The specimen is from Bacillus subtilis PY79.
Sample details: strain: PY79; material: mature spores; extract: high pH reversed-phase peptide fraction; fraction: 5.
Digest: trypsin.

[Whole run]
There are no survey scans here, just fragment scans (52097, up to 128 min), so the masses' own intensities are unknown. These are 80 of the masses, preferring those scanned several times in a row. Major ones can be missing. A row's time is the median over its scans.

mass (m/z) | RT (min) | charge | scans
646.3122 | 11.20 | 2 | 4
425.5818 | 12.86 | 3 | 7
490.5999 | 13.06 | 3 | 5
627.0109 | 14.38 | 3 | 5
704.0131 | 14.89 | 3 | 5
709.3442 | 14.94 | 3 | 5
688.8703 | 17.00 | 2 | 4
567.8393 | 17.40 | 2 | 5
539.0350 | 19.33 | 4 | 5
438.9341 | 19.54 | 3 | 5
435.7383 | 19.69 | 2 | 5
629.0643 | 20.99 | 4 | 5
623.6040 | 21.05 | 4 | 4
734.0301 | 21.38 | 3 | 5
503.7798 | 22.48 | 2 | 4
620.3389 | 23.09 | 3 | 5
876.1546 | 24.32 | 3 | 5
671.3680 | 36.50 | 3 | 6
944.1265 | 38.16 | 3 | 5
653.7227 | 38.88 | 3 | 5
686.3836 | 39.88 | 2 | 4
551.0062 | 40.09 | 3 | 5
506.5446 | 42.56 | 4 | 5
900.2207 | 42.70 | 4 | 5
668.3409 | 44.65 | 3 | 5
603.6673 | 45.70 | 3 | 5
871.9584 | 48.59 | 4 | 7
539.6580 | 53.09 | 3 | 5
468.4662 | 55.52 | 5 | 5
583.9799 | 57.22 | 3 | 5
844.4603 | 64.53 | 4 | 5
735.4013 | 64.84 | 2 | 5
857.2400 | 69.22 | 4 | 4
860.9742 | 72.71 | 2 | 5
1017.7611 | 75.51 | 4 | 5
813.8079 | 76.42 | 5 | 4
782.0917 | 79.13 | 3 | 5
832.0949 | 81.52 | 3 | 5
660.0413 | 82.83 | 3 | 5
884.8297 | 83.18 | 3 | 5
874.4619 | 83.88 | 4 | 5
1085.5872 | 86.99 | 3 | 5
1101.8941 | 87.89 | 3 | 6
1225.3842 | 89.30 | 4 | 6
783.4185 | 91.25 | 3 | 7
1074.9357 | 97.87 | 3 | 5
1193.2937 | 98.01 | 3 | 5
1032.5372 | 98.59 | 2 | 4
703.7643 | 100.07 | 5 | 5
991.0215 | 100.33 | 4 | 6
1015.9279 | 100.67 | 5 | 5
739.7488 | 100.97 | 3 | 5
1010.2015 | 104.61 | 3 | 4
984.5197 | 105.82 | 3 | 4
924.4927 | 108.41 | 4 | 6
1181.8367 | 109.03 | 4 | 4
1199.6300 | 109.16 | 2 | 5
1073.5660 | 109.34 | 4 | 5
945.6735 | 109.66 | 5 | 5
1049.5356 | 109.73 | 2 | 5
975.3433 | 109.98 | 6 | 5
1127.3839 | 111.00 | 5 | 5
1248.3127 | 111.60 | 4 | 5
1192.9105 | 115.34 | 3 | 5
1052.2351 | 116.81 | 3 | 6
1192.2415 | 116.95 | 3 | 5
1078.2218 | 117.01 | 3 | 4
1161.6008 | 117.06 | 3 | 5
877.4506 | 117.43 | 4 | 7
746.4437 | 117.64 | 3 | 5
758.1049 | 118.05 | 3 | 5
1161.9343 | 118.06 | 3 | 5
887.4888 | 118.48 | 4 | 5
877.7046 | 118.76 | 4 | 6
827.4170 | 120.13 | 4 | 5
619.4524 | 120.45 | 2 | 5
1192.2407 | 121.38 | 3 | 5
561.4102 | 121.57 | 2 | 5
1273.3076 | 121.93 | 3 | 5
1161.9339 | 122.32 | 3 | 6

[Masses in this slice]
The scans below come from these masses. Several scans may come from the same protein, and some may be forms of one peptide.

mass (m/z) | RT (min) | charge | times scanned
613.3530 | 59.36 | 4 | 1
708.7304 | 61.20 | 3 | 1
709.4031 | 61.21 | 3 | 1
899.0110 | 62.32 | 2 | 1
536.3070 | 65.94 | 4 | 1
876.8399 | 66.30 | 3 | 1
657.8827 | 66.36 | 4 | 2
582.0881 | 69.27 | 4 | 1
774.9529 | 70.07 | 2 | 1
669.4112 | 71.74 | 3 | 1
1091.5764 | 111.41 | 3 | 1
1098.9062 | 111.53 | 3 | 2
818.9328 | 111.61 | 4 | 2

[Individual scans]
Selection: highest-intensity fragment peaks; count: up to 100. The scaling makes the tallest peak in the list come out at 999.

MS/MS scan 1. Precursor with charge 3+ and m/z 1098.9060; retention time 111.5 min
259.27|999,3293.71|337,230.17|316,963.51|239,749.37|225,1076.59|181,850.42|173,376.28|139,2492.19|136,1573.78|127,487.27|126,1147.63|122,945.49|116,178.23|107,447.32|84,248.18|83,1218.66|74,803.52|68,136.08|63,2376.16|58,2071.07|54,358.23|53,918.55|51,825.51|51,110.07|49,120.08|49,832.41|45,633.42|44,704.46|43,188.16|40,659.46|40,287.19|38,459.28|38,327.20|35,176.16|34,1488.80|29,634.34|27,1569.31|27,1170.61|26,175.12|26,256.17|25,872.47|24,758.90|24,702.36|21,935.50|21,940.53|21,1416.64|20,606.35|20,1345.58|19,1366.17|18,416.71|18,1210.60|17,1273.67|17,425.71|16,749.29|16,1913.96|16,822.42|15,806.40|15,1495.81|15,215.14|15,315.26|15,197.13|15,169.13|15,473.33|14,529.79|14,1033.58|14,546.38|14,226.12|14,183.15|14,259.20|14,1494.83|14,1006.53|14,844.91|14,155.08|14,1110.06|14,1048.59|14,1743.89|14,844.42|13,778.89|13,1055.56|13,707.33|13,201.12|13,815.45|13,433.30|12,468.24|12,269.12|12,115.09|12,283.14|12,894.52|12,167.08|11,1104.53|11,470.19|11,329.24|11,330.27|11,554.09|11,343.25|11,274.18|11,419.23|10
Candidate: (+229.16)-GAEFDTLLAAYIINPGNSYDDVASVAK(+229.16) with a sodium ion in place of a proton (+21.982 Da); the site is not settled, probability 0.90
Interpreted peaks: 230.17 -> tag ion | 963.51 -> b7 | 749.37 -> b5 | 1076.59 -> b8 | 850.42 -> b6 | 376.28 -> y1 | 2492.19 -> b21 | 1573.78 -> y13 | 487.27 -> b3 | 1147.63 -> b9 | 945.49 -> b7-H2O | 447.32 -> y2 | 1218.66 -> b10 | 803.52 -> y6 | 136.08 -> imm(Y) | 358.23 -> b2 | 918.55 -> y7 | 120.08 -> imm(F) | 832.41 -> b6-H2O | 633.42 -> y4 | 704.46 -> y5 | 287.19 -> b1 | 459.28 -> a3 | 634.34 -> b4 | 256.17 -> internal-LAA | 935.50 -> a7 | 606.35 -> a4 | 1273.67 -> y22^2 | 822.42 -> a6 | 215.14 -> internal-TL | 197.13 -> internal-TL-H2O | 546.38 -> y3 | 259.20 -> a1 | 155.08 -> internal-PG | 1110.06 -> y19^2 | 1048.59 -> a8 | 844.42 -> y14^2 | 778.89 -> y13-NH3^2 | 1055.56 -> y8 | 269.12 -> internal-NPG | 419.23 -> internal-LAAY

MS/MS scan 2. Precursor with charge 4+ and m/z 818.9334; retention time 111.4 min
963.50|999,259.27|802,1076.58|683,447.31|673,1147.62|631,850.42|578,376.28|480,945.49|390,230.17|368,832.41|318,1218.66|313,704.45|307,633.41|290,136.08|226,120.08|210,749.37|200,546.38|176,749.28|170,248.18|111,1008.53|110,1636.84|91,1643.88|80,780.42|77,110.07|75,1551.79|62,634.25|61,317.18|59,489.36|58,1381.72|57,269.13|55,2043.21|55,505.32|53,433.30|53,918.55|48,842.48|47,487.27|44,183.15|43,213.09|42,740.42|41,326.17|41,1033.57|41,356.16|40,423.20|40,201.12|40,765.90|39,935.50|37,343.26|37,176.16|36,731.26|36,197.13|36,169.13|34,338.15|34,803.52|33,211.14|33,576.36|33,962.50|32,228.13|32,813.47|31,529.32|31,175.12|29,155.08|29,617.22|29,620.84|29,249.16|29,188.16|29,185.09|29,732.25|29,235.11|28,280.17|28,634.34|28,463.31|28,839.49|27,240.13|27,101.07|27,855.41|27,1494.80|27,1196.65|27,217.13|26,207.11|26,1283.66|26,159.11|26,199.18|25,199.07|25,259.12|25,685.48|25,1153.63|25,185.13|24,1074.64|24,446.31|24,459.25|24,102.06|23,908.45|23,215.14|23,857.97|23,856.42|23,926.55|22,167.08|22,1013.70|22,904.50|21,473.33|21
Compared with scan 1, this peptide measures about 21.99 Da lighter. The peaks in common include scan 1's b10, y1, y2, y3, y4, y5, y6 and y7. Shifted by that mass: that scan's y8 to 1033.57, y13 to 1551.79.
Candidate: (+229.16)-GAEFDTLLAAYIINPGNSYDDVASVAK(+229.16), probability 0.99
Interpreted peaks: 963.50 -> b7 | 1076.58 -> b8 | 447.31 -> y2 | 1147.62 -> b9 | 850.42 -> b6 | 376.28 -> y1 | 945.49 -> b7-H2O | 230.17 -> tag ion | 832.41 -> b6-H2O | 1218.66 -> b10 | 704.45 -> y5 | 633.41 -> y4 | 136.08 -> imm(Y) | 120.08 -> imm(F) | 749.37 -> b5 | 546.38 -> y3 | 1551.79 -> y13 | 634.25 -> internal-PGNSYD | 1381.72 -> b11 | 269.13 -> internal-NPG | 918.55 -> y7 | 487.27 -> b3 | 1033.57 -> y8 | 356.16 -> internal-PGNS | 935.50 -> a7 | 197.13 -> internal-TL-H2O | 803.52 -> y6 | 228.13 -> internal-IN | 155.08 -> internal-PG | 235.11 -> internal-AY | 634.34 -> b4 | 1494.80 -> b12 | 207.11 -> internal-AY-CO | 185.13 -> internal-LA | 102.06 -> imm(E) | 215.14 -> internal-TL

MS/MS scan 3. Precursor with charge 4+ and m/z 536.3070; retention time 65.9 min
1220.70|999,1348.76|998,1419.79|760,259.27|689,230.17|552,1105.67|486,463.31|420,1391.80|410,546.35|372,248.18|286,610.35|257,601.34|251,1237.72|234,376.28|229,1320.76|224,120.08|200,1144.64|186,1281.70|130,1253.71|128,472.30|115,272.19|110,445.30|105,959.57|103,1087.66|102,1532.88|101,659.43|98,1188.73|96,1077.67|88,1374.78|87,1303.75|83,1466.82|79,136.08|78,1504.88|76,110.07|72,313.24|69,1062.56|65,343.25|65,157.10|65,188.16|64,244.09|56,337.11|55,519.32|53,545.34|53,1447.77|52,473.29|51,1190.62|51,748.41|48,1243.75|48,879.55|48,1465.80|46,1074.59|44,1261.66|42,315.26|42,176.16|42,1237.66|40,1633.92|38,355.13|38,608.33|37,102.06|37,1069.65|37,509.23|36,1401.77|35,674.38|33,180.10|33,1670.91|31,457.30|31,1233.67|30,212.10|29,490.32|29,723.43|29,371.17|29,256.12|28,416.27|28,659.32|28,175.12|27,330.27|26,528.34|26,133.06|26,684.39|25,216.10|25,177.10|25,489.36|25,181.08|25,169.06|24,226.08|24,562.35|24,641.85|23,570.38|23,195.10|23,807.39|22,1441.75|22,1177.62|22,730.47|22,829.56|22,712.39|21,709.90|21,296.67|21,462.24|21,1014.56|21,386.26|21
Candidate: (+229.16)-LEEFK(+229.16)DQALM(+15.99)SK(+229.16), probability 0.99
Interpreted peaks: 1220.70 -> b6 | 1348.76 -> b7 | 1419.79 -> b8 | 230.17 -> tag ion | 1105.67 -> b5 | 463.31 -> y2 | 1391.80 -> a8 | 546.35 -> y3-CH4SO | 610.35 -> y3 | 601.34 -> b3 | 376.28 -> y1 | 1320.76 -> a7 | 120.08 -> imm(F) | 472.30 -> b2 | 445.30 -> y2-H2O | 1087.66 -> b5-H2O | 1532.88 -> b9 | 659.43 -> y4-CH4SO | 1077.67 -> a5 | 1504.88 -> a9 | 343.25 -> b1 | 244.09 -> internal-DQ | 473.29 -> internal-K(+229.16)D | 748.41 -> b4 | 315.26 -> a1 | 102.06 -> imm(E) | 1670.91 -> y10 | 723.43 -> y4 | 216.10 -> internal-DQ-CO | 730.47 -> y5-CH4SO | 296.67 -> y3-H2O^2

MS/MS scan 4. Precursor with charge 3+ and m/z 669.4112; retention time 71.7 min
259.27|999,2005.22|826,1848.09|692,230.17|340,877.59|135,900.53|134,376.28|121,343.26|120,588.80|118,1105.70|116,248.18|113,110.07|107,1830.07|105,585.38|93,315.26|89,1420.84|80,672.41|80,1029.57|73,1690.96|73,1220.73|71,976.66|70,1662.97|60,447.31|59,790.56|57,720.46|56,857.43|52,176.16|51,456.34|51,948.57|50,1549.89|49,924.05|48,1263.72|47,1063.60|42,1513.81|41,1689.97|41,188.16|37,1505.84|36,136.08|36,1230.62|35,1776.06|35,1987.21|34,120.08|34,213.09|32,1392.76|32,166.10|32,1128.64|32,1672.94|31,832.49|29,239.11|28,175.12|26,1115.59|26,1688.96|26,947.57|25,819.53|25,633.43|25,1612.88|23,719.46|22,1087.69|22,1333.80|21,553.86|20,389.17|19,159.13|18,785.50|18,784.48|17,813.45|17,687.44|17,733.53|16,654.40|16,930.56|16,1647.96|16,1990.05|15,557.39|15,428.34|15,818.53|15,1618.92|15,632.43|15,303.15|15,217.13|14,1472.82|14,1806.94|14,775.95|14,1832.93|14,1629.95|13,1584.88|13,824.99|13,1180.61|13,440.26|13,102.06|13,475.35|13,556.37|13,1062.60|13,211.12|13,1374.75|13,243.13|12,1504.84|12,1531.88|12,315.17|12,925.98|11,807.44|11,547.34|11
Candidate: (+229.16)-LLESIDEVSGK(+229.16)K(+229.16) picked at isotope +1, probability 0.99
Interpreted peaks: 2005.22 -> precursor | 230.17 -> tag ion | 877.59 -> y4 | 900.53 -> b6 | 376.28 -> y1 | 343.26 -> b1 | 1105.70 -> y6 | 585.38 -> b3 | 315.26 -> a1 | 1420.84 -> y9 | 672.41 -> b4 | 1029.57 -> b7 | 1220.73 -> y7 | 976.66 -> y5 | 1662.97 -> y11 | 790.56 -> y3 | 456.34 -> b2 | 1549.89 -> y10 | 1128.64 -> b8 | 1087.69 -> y6-H2O | 1333.80 -> y8 | 785.50 -> b5 | 733.53 -> y2 | 654.40 -> b4-H2O | 557.39 -> a3 | 428.34 -> a2 | 1629.95 -> b11 | 102.06 -> imm(E) | 1531.88 -> y10-H2O

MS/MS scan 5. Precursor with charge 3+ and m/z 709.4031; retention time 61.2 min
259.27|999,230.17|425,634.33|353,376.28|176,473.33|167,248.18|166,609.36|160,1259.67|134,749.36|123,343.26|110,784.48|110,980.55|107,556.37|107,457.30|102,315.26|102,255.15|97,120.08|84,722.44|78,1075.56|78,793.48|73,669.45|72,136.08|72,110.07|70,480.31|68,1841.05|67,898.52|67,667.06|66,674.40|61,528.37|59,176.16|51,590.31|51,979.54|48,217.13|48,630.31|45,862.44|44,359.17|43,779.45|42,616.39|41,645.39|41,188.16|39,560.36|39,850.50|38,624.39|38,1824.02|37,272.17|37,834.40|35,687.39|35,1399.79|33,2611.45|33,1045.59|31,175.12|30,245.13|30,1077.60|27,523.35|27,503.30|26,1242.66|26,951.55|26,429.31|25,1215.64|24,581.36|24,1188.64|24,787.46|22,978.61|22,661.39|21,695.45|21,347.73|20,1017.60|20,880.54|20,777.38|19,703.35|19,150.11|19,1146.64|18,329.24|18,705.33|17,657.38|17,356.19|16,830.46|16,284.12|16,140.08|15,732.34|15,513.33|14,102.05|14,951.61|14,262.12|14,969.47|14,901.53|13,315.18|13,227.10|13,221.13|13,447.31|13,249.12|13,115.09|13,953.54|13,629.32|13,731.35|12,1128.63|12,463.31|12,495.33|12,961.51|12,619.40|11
Candidate: (+229.16)-IHEIAGEPFNINSPK(+229.16) picked at isotope +2, probability 0.98
Interpreted peaks: 230.17 -> tag ion | 376.28 -> y1 | 473.33 -> y2 | 609.36 -> b3 | 343.26 -> b1 | 980.55 -> b7 13C | 315.26 -> a1 | 120.08 -> imm(F) | 722.44 -> b4 | 793.48 -> b5 | 110.07 -> imm(H) | 480.31 -> b2 | 674.40 -> y4 | 979.54 -> b7 | 359.17 -> internal-PFN | 560.36 -> y3 | 850.50 -> b6 | 272.17 -> y3-NH3^2 | 951.55 -> a7 | 581.36 -> a3 | 657.38 -> y4-NH3 | 284.12 -> internal-GEP | 102.05 -> imm(E) | 901.53 -> y6 | 1128.63 -> y8-NH3

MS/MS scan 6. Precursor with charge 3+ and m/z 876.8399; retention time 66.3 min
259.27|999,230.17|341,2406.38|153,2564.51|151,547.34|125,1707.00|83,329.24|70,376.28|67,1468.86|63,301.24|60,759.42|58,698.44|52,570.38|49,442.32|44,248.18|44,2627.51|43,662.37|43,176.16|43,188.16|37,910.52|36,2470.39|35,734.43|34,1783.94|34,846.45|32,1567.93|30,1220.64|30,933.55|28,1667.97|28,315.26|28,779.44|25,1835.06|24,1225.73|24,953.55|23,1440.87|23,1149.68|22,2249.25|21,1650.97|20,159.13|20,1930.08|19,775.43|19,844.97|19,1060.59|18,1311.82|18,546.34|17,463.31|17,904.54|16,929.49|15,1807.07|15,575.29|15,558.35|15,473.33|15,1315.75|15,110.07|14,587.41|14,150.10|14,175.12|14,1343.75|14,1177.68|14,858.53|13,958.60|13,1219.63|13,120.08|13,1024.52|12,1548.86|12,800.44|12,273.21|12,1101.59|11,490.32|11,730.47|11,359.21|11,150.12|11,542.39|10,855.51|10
Relative to scan 3, this peptide measures about 486.30 Da heavier. The peaks in common include scan 3's y1 and y2. Shifted by that mass: scan 3's b2 to 958.60 (b4 here), b6 to 1707.00 (b8 here), b7 to 1835.06 (b9 here).
Candidate: (+229.16)-EK(+229.16)LEEFK(+229.16)DQALM(+15.99)SK(+229.16), probability 0.90
Interpreted peaks: 230.17 -> tag ion | 1707.00 -> b8 | 376.28 -> y1 | 1835.06 -> b9 | 953.55 -> b10^2 | 546.34 -> y3-CH4SO | 463.31 -> y2 | 1807.07 -> a9 | 858.53 -> y6-CH4SO | 958.60 -> b4 | 120.08 -> imm(F) | 730.47 -> y5-CH4SO | 359.21 -> b1 | 855.51 -> precursor-CH4SO^3

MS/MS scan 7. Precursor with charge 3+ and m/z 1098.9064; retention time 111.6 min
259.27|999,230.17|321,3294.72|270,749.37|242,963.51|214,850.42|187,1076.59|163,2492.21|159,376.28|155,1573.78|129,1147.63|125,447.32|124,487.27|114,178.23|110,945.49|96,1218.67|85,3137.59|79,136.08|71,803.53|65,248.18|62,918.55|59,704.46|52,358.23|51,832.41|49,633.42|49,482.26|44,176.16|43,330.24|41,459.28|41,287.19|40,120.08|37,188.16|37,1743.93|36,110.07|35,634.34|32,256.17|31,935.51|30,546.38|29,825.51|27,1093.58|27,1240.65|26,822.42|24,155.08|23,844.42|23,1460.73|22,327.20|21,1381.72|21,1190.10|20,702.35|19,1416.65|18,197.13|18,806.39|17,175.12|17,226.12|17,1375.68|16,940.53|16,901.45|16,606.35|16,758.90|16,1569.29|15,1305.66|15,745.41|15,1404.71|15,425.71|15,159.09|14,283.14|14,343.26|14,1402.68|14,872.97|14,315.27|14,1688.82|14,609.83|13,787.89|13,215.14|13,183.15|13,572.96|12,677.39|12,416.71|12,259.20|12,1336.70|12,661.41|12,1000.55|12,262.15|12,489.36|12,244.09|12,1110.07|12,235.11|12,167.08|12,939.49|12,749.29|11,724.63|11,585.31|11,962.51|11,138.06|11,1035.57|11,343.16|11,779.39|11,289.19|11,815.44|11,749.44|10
The same precursor as scan 1 and at about the same time. Recurring here: scan 1's y3, y4, y5, y6, y7, y13, y14^2 and y19^2.
Candidate: (+229.16)-GAEFDTLLAAYIINPGNSYDDVASVAK(+229.16) with a sodium ion in place of a proton (+21.982 Da) (unlocalised), probability 0.90
Interpreted peaks: 230.17 -> tag ion | 3294.72 -> precursor | 749.37 -> b5 | 963.51 -> b7 | 850.42 -> b6 | 1076.59 -> b8 | 2492.21 -> b21 | 376.28 -> y1 | 1573.78 -> y13 | 1147.63 -> b9 | 447.32 -> y2 | 487.27 -> b3 | 945.49 -> b7-H2O | 1218.67 -> b10 | 136.08 -> imm(Y) | 803.53 -> y6 | 918.55 -> y7 | 704.46 -> y5 | 358.23 -> b2 | 832.41 -> b6-H2O | 633.42 -> y4 | 330.24 -> a2 | 459.28 -> a3 | 287.19 -> b1 | 120.08 -> imm(F) | 634.34 -> b4 | 256.17 -> internal-LAA | 935.51 -> a7 | 546.38 -> y3 | 822.42 -> a6 | 155.08 -> internal-PG | 844.42 -> y14^2 | 1460.73 -> y25-NH3^2 | 1381.72 -> b11 | 197.13 -> internal-TL-H2O | 606.35 -> a4 | 1305.66 -> y10 | 1402.68 -> y11-NH3 | 215.14 -> internal-TL | 259.20 -> a1 | 1110.07 -> y19^2 | 235.11 -> internal-AY

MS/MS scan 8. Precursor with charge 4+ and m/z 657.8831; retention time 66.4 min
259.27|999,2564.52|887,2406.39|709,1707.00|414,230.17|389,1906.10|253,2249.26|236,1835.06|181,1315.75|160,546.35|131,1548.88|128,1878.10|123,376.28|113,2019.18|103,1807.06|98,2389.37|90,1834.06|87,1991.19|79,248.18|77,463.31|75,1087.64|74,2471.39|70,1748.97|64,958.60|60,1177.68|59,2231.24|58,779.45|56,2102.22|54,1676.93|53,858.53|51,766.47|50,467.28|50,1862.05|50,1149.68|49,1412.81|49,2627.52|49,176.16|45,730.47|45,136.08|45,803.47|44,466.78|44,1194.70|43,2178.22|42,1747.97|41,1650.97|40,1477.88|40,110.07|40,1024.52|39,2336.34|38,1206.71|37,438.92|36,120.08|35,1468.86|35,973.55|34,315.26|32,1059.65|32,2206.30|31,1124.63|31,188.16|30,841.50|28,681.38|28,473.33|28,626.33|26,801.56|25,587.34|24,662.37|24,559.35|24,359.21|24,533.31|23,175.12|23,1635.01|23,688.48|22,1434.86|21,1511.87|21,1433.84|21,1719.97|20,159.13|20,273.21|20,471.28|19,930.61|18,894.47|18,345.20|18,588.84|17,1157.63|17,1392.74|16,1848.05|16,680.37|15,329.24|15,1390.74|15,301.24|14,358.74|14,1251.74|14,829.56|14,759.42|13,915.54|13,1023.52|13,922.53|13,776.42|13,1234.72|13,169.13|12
Same neutral mass as scan 6, at another charge and at about the same time. The peaks in common include that scan's b1, b4, b8, b9, y1 and y2.
Candidate: (+229.16)-EK(+229.16)LEEFK(+229.16)DQALM(+15.99)SK(+229.16), probability 0.99
Interpreted peaks: 1707.00 -> b8 | 230.17 -> tag ion | 1906.10 -> b10 | 1835.06 -> b9 | 546.35 -> y3-CH4SO | 1878.10 -> a10 | 376.28 -> y1 | 2019.18 -> b11 | 1807.06 -> a9 | 1991.19 -> a11 | 463.31 -> y2 | 1087.64 -> b5 | 958.60 -> b4 | 2102.22 -> b12-CH4SO | 858.53 -> y6-CH4SO | 730.47 -> y5-CH4SO | 1477.88 -> y9-CH4SO | 120.08 -> imm(F) | 973.55 -> y7-CH4SO | 1059.65 -> a5 | 2206.30 -> y13-CH4SO | 801.56 -> a3 | 359.21 -> b1 | 688.48 -> a2 | 930.61 -> a4 | 358.74 -> b2^2 | 829.56 -> b3 | 922.53 -> y6 | 1234.72 -> b6

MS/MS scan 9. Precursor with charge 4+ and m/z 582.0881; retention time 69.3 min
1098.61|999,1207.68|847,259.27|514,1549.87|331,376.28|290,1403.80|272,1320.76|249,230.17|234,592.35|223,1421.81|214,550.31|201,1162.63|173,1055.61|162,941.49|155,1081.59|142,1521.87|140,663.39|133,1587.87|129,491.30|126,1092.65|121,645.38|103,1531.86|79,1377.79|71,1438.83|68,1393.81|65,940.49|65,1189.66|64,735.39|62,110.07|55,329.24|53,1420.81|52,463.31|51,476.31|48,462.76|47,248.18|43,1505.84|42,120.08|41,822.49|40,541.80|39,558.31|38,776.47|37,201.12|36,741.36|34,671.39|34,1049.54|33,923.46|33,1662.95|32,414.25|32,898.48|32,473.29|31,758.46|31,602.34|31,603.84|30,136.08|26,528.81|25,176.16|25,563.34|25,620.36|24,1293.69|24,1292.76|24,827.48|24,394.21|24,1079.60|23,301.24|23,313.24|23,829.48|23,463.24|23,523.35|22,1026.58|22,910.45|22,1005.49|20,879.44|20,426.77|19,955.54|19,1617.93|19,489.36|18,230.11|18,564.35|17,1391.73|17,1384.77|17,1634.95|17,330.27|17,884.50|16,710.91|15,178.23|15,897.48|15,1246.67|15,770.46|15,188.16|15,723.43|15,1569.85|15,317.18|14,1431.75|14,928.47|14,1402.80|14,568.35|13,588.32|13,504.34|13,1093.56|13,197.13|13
Candidate: (+229.16)-VFSGDK(+229.16)DLTQLATDK(+229.16), probability 0.99
Interpreted peaks: 1207.68 -> b7 | 1549.87 -> b10 | 376.28 -> y1 | 1403.80 -> b9-H2O | 1320.76 -> b8 | 230.17 -> tag ion | 592.35 -> y3 | 1421.81 -> b9 | 1521.87 -> a10 | 663.39 -> y4 | 491.30 -> y2 | 1092.65 -> b6 | 645.38 -> y4-H2O | 1531.86 -> b10-H2O | 1393.81 -> a9 | 1189.66 -> b7-H2O | 735.39 -> b5 | 329.24 -> b1 | 476.31 -> b2 | 120.08 -> imm(F) | 1662.95 -> b11 | 473.29 -> y2-H2O | 758.46 -> y5-H2O | 563.34 -> b3 | 620.36 -> b4 | 1292.76 -> a8 | 301.24 -> a1 | 230.11 -> internal-TQ | 1634.95 -> a11 | 588.32 -> internal-DK(+229.16)D

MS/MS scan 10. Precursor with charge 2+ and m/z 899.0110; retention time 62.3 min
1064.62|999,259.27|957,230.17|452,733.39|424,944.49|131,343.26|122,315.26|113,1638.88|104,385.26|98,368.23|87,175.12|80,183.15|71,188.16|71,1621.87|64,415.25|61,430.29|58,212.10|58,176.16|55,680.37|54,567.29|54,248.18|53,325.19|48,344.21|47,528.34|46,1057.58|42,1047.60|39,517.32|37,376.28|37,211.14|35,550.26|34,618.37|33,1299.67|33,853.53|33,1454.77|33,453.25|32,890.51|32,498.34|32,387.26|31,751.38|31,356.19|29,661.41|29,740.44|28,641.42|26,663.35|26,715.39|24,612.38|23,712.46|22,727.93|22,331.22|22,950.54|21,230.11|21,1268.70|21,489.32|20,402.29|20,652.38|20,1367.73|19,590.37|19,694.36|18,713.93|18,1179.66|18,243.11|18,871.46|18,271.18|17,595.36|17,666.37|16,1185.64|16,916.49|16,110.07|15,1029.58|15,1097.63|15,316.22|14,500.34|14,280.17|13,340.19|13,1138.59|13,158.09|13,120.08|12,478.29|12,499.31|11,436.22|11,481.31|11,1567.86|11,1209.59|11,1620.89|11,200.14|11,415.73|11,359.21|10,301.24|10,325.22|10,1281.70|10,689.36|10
Candidate: (+229.16)-LSSTDPNLQNIPIR, probability 0.99
Interpreted peaks: 1064.62 -> y9 | 230.17 -> tag ion | 733.39 -> b5 | 944.49 -> b7 | 343.26 -> b1 | 315.26 -> a1 | 385.26 -> y3 | 368.23 -> y3-NH3 | 175.12 -> y1 | 183.15 -> internal-IP-CO | 430.29 -> b2 | 212.10 -> internal-PN | 680.37 -> internal-PNLQNI | 567.29 -> internal-PNLQN | 325.19 -> internal-PNL | 1057.58 -> b8 | 1047.60 -> y9-NH3 | 517.32 -> b3 | 211.14 -> internal-IP | 618.37 -> b4 | 1299.67 -> b10 | 853.53 -> y7 | 1454.77 -> y13 | 453.25 -> internal-PNLQ | 498.34 -> y4 | 356.19 -> internal-NLQ | 740.44 -> y6 | 715.39 -> b5-H2O | 612.38 -> y5 | 950.54 -> y8-NH3 | 489.32 -> a3 | 402.29 -> a2 | 1367.73 -> y12 | 590.37 -> a4 | 1179.66 -> y10 | 243.11 -> internal-QN | 271.18 -> y2-NH3 | 595.36 -> y5-NH3 | 1185.64 -> b9 | 916.49 -> a7 | 1029.58 -> a8 | 158.09 -> y1-NH3 | 499.31 -> b3-H2O | 481.31 -> y4-NH3

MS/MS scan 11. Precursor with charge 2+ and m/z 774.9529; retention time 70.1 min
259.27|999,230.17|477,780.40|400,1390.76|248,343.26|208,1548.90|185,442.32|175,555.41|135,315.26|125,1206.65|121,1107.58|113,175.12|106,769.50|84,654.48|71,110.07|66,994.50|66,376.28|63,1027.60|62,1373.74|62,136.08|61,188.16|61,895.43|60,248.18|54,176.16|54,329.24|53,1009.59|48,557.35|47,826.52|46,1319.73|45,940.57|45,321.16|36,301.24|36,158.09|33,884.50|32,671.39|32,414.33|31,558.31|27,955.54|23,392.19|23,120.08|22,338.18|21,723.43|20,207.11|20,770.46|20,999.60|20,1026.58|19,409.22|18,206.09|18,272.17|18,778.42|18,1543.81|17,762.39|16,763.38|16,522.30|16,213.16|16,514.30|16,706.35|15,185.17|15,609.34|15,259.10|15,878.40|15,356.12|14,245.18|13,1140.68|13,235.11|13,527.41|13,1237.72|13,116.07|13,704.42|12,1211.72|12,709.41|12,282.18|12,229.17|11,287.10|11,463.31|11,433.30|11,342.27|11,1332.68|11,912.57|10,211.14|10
Candidate: (+229.16)-LVLVDGNSLAYR, probability 0.99
Interpreted peaks: 230.17 -> tag ion | 780.40 -> y7 | 343.26 -> b1 | 1548.90 -> precursor | 442.32 -> b2 | 555.41 -> b3 | 315.26 -> a1 | 1206.65 -> y11 | 1107.58 -> y10 | 175.12 -> y1 | 769.50 -> b5 | 654.48 -> b4 | 994.50 -> y9 | 1027.60 -> b8 | 136.08 -> imm(Y) | 895.43 -> y8 | 1009.59 -> b8-H2O | 826.52 -> b6 | 940.57 -> b7 | 321.16 -> y2-NH3 | 158.09 -> y1-NH3 | 414.33 -> a2 | 392.19 -> y3-NH3 | 338.18 -> y2 | 207.11 -> internal-AY-CO | 999.60 -> a8 | 409.22 -> y3 | 762.39 -> y7-H2O | 763.38 -> y7-NH3 | 522.30 -> y4 | 213.16 -> internal-VL | 706.35 -> y6-NH3 | 185.17 -> internal-VL-CO | 609.34 -> y5 | 259.10 -> internal-GNS | 878.40 -> y8-NH3 | 1140.68 -> b9 | 235.11 -> internal-AY | 527.41 -> a3 | 1211.72 -> b10 | 287.10 -> internal-DGN | 912.57 -> a7

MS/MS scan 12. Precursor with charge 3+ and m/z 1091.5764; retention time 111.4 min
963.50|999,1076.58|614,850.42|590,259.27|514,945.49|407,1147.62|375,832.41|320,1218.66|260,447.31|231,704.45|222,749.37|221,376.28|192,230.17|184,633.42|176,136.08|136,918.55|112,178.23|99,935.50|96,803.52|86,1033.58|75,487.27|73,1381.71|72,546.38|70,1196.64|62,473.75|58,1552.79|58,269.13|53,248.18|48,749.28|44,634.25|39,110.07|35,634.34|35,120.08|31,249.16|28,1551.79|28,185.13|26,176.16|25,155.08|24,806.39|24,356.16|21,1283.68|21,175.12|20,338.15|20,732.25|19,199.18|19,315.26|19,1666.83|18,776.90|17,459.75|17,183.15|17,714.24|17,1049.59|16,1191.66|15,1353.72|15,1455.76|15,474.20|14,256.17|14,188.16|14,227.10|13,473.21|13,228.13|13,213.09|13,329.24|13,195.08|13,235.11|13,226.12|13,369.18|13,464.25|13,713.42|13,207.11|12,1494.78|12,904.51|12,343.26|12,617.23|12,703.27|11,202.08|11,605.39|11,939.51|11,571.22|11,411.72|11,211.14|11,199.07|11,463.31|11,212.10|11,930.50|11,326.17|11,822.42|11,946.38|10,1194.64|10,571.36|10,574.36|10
Same neutral mass as scan 2, in a different charge state and at about the same time. Shared peaks include scan 2's y2, y3, y4, y5, y6, y7, y8 and y13.
Candidate: (+229.16)-GAEFDTLLAAYIINPGNSYDDVASVAK(+229.16), probability 0.99
Interpreted peaks: 963.50 -> b7 | 1076.58 -> b8 | 850.42 -> b6 | 945.49 -> b7-H2O | 1147.62 -> b9 | 832.41 -> b6-H2O | 1218.66 -> b10 | 447.31 -> y2 | 704.45 -> y5 | 749.37 -> b5 | 376.28 -> y1 | 230.17 -> tag ion | 633.42 -> y4 | 136.08 -> imm(Y) | 918.55 -> y7 | 935.50 -> a7 | 803.52 -> y6 | 1033.58 -> y8 | 487.27 -> b3 | 1381.71 -> b11 | 546.38 -> y3 | 1196.64 -> y9 | 269.13 -> internal-NPG | 634.25 -> internal-PGNSYD | 634.34 -> b4 | 120.08 -> imm(F) | 1551.79 -> y13 | 185.13 -> internal-LA | 155.08 -> internal-PG | 356.16 -> internal-PGNS | 1283.68 -> y10 | 1353.72 -> a11 | 256.17 -> internal-LAA | 228.13 -> internal-IN | 235.11 -> internal-AY | 207.11 -> internal-AY-CO | 202.08 -> internal-NS | 212.10 -> internal-NP | 822.42 -> a6

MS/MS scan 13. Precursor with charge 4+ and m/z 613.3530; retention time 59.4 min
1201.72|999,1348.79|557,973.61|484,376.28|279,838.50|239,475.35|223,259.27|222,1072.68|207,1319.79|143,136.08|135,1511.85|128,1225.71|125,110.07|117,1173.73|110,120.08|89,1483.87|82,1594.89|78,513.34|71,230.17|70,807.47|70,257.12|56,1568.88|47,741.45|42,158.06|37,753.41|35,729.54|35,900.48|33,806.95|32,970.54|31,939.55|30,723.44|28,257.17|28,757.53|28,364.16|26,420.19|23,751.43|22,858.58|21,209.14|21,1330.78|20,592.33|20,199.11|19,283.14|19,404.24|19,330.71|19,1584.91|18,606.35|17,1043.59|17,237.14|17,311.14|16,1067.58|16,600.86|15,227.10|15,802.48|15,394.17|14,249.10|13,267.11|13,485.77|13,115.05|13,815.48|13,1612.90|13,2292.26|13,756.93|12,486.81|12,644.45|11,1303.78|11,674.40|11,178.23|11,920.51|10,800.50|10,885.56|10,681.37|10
Candidate: (+229.16)-K(+229.16)GITDVEFYTPEHVK(+229.16), probability 0.99
Interpreted peaks: 1201.72 -> b7 | 1348.79 -> b8 | 973.61 -> b5 | 376.28 -> y1 | 838.50 -> y5 | 475.35 -> y2 | 1072.68 -> b6 | 136.08 -> imm(Y) | 1511.85 -> b9 | 1225.71 -> precursor^2 | 110.07 -> imm(H) | 1173.73 -> a7 | 120.08 -> imm(F) | 1594.89 -> b10-H2O | 230.17 -> tag ion | 741.45 -> y4 | 729.54 -> a3 | 806.95 -> b10^2 | 939.55 -> y6 | 723.44 -> y4-H2O | 757.53 -> b3 | 364.16 -> internal-PEH | 858.58 -> b4 | 209.14 -> internal-HV-CO | 1330.78 -> b8-H2O | 199.11 -> internal-TP | 283.14 -> internal-FY-CO | 1584.91 -> a10 | 237.14 -> internal-HV | 311.14 -> internal-FY | 227.10 -> internal-PE | 249.10 -> internal-EH-H2O | 267.11 -> internal-EH | 1612.90 -> b10 | 644.45 -> b2

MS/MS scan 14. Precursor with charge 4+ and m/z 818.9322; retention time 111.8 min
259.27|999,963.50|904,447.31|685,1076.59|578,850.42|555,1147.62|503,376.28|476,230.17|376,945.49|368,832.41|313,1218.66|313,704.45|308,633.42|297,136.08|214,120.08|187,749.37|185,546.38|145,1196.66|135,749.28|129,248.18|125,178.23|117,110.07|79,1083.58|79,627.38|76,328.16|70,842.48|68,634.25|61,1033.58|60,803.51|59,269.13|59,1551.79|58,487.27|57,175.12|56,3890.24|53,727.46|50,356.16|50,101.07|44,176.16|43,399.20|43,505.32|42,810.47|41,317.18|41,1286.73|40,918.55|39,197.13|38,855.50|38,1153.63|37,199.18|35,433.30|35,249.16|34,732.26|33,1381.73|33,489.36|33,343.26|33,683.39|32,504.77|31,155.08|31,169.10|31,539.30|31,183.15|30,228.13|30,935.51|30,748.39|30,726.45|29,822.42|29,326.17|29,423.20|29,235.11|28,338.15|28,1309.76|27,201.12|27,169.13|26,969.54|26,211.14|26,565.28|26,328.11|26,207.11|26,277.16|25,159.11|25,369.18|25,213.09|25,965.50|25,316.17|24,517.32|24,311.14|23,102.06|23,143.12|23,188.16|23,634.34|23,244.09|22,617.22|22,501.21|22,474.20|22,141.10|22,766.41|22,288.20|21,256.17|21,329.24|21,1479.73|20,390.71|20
The same precursor as scan 2 and at about the same time. The peaks in common include scan 2's y2, y3, y4, y5, y6, y7, y8 and y13.
Candidate: (+229.16)-GAEFDTLLAAYIINPGNSYDDVASVAK(+229.16), probability 0.99
Interpreted peaks: 963.50 -> b7 | 447.31 -> y2 | 1076.59 -> b8 | 850.42 -> b6 | 1147.62 -> b9 | 376.28 -> y1 | 230.17 -> tag ion | 945.49 -> b7-H2O | 832.41 -> b6-H2O | 1218.66 -> b10 | 704.45 -> y5 | 633.42 -> y4 | 136.08 -> imm(Y) | 120.08 -> imm(F) | 749.37 -> b5 | 546.38 -> y3 | 634.25 -> internal-PGNSYD | 1033.58 -> y8 | 803.51 -> y6 | 269.13 -> internal-NPG | 1551.79 -> y13 | 487.27 -> b3 | 356.16 -> internal-PGNS | 918.55 -> y7 | 249.16 -> internal-YI-CO | 1381.73 -> b11 | 155.08 -> internal-PG | 228.13 -> internal-IN | 935.51 -> a7 | 822.42 -> a6 | 235.11 -> internal-AY | 207.11 -> internal-AY-CO | 277.16 -> internal-YI | 102.06 -> imm(E) | 634.34 -> b4 | 256.17 -> internal-LAA

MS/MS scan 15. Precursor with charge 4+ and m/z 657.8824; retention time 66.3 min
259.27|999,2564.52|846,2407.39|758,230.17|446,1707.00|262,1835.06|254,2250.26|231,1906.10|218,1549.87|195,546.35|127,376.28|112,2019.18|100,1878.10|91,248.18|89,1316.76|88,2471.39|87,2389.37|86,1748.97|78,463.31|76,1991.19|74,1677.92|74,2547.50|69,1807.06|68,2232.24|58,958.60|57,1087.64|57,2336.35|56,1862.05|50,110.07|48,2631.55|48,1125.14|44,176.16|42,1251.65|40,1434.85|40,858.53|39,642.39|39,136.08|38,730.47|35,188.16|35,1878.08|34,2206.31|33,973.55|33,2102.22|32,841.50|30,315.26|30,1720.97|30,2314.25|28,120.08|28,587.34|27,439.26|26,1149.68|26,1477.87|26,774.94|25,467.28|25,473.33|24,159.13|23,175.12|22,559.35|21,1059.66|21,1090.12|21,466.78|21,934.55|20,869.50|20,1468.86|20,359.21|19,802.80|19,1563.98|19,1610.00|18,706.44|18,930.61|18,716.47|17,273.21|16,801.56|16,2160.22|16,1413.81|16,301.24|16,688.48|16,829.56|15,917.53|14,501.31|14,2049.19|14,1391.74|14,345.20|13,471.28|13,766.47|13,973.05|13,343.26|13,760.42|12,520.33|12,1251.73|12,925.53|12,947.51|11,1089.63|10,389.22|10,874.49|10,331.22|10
The same neutral mass as scan 6, in a different charge state and at about the same time. The peaks in common include scan 6's b1, b4, b8, b9, y1 and y2.
Candidate: (+229.16)-EK(+229.16)LEEFK(+229.16)DQALM(+15.99)SK(+229.16), probability 0.99
Interpreted peaks: 230.17 -> tag ion | 1707.00 -> b8 | 1835.06 -> b9 | 1906.10 -> b10 | 546.35 -> y3-CH4SO | 376.28 -> y1 | 2019.18 -> b11 | 1878.10 -> a10 | 463.31 -> y2 | 1991.19 -> a11 | 1807.06 -> a9 | 958.60 -> b4 | 1087.64 -> b5 | 858.53 -> y6-CH4SO | 730.47 -> y5-CH4SO | 2206.31 -> y13-CH4SO | 973.55 -> y7-CH4SO | 2102.22 -> b12-CH4SO | 120.08 -> imm(F) | 359.21 -> b1 | 930.61 -> a4 | 716.47 -> b2 | 801.56 -> a3 | 688.48 -> a2 | 829.56 -> b3 | 331.22 -> a1

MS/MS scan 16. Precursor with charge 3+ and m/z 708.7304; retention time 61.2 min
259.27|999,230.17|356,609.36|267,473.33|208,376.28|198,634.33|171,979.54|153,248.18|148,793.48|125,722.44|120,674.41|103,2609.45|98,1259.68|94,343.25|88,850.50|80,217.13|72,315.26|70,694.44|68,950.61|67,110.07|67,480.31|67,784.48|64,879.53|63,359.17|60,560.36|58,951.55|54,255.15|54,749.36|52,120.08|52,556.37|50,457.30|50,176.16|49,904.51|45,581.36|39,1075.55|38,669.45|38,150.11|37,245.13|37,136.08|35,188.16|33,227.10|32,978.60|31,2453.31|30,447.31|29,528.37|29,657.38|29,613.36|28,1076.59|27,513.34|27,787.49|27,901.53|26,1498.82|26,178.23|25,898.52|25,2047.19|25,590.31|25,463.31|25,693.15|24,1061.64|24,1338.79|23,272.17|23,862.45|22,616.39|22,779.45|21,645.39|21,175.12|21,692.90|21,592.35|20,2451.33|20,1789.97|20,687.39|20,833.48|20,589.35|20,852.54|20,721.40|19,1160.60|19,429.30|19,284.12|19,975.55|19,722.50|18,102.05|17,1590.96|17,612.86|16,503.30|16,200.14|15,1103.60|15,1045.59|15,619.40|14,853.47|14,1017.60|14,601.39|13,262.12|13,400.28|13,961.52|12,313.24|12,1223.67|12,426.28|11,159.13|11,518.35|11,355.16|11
Candidate: (+229.16)-IHEIAGEPFNINSPK(+229.16), probability 0.99
Interpreted peaks: 230.17 -> tag ion | 609.36 -> b3 | 473.33 -> y2 | 376.28 -> y1 | 979.54 -> b7 | 793.48 -> b5 | 722.44 -> b4 | 674.41 -> y4 | 343.25 -> b1 | 850.50 -> b6 | 315.26 -> a1 | 694.44 -> a4 | 110.07 -> imm(H) | 480.31 -> b2 | 359.17 -> internal-PFN | 560.36 -> y3 | 951.55 -> a7 | 120.08 -> imm(F) | 581.36 -> a3 | 657.38 -> y4-NH3 | 1076.59 -> b8 | 787.49 -> y5 | 901.53 -> y6 | 1498.82 -> y12-NH3 | 272.17 -> y3-NH3^2 | 284.12 -> internal-GEP | 102.05 -> imm(E) | 1223.67 -> b9 | 355.16 -> internal-AGEP
Another precursor seems to contribute: (+229.16)-K(+229.16)YEVM(+15.99)YIIRPNIDEESK(+229.16)/4 at m/z 708.40, with 463.31 -> y2 | 592.35 -> y3 | 721.40 -> y4 | 879.53 -> b3 | 978.60 -> b4 | 1160.60 -> y8

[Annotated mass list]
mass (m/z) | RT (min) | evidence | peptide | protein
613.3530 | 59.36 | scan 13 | (+229.16)-K(+229.16)GITDVEFYTPEHVK(+229.16) | polA
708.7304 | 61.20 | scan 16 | (+229.16)-IHEIAGEPFNINSPK(+229.16) | polA
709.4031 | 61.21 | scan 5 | (+229.16)-IHEIAGEPFNINSPK(+229.16) picked at isotope +2 | polA
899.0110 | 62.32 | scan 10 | (+229.16)-LSSTDPNLQNIPIR | polA
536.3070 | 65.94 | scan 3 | (+229.16)-LEEFK(+229.16)DQALM(+15.99)SK(+229.16) | polA
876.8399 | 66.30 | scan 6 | (+229.16)-EK(+229.16)LEEFK(+229.16)DQALM(+15.99)SK(+229.16) | polA
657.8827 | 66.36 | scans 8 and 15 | (+229.16)-EK(+229.16)LEEFK(+229.16)DQALM(+15.99)SK(+229.16) | polA
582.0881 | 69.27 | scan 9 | (+229.16)-VFSGDK(+229.16)DLTQLATDK(+229.16) | polA
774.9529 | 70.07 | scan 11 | (+229.16)-LVLVDGNSLAYR | polA
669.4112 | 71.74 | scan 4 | (+229.16)-LLESIDEVSGK(+229.16)K(+229.16) picked at isotope +1 | polA
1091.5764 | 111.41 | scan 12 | (+229.16)-GAEFDTLLAAYIINPGNSYDDVASVAK(+229.16) | polA
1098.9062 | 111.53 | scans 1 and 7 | (+229.16)-GAEFDTLLAAYIINPGNSYDDVASVAK(+229.16) + a sodium ion in place of a proton (+21.982 Da) (site open) | polA
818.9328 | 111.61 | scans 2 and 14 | (+229.16)-GAEFDTLLAAYIINPGNSYDDVASVAK(+229.16) | polA

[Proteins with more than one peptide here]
- Scans 1, 2, 3, 4, 5, 6, 7, 8, 9, 10, 11, 12, 13, 14, 15 and 16: 9 peptides of DNA polymerase I (polA, O34996). These scans cover residues 7-18, 132-146, 154-168, 216-227, 230-243, 393-419, 522-536 and 620-633 of its 880 residues.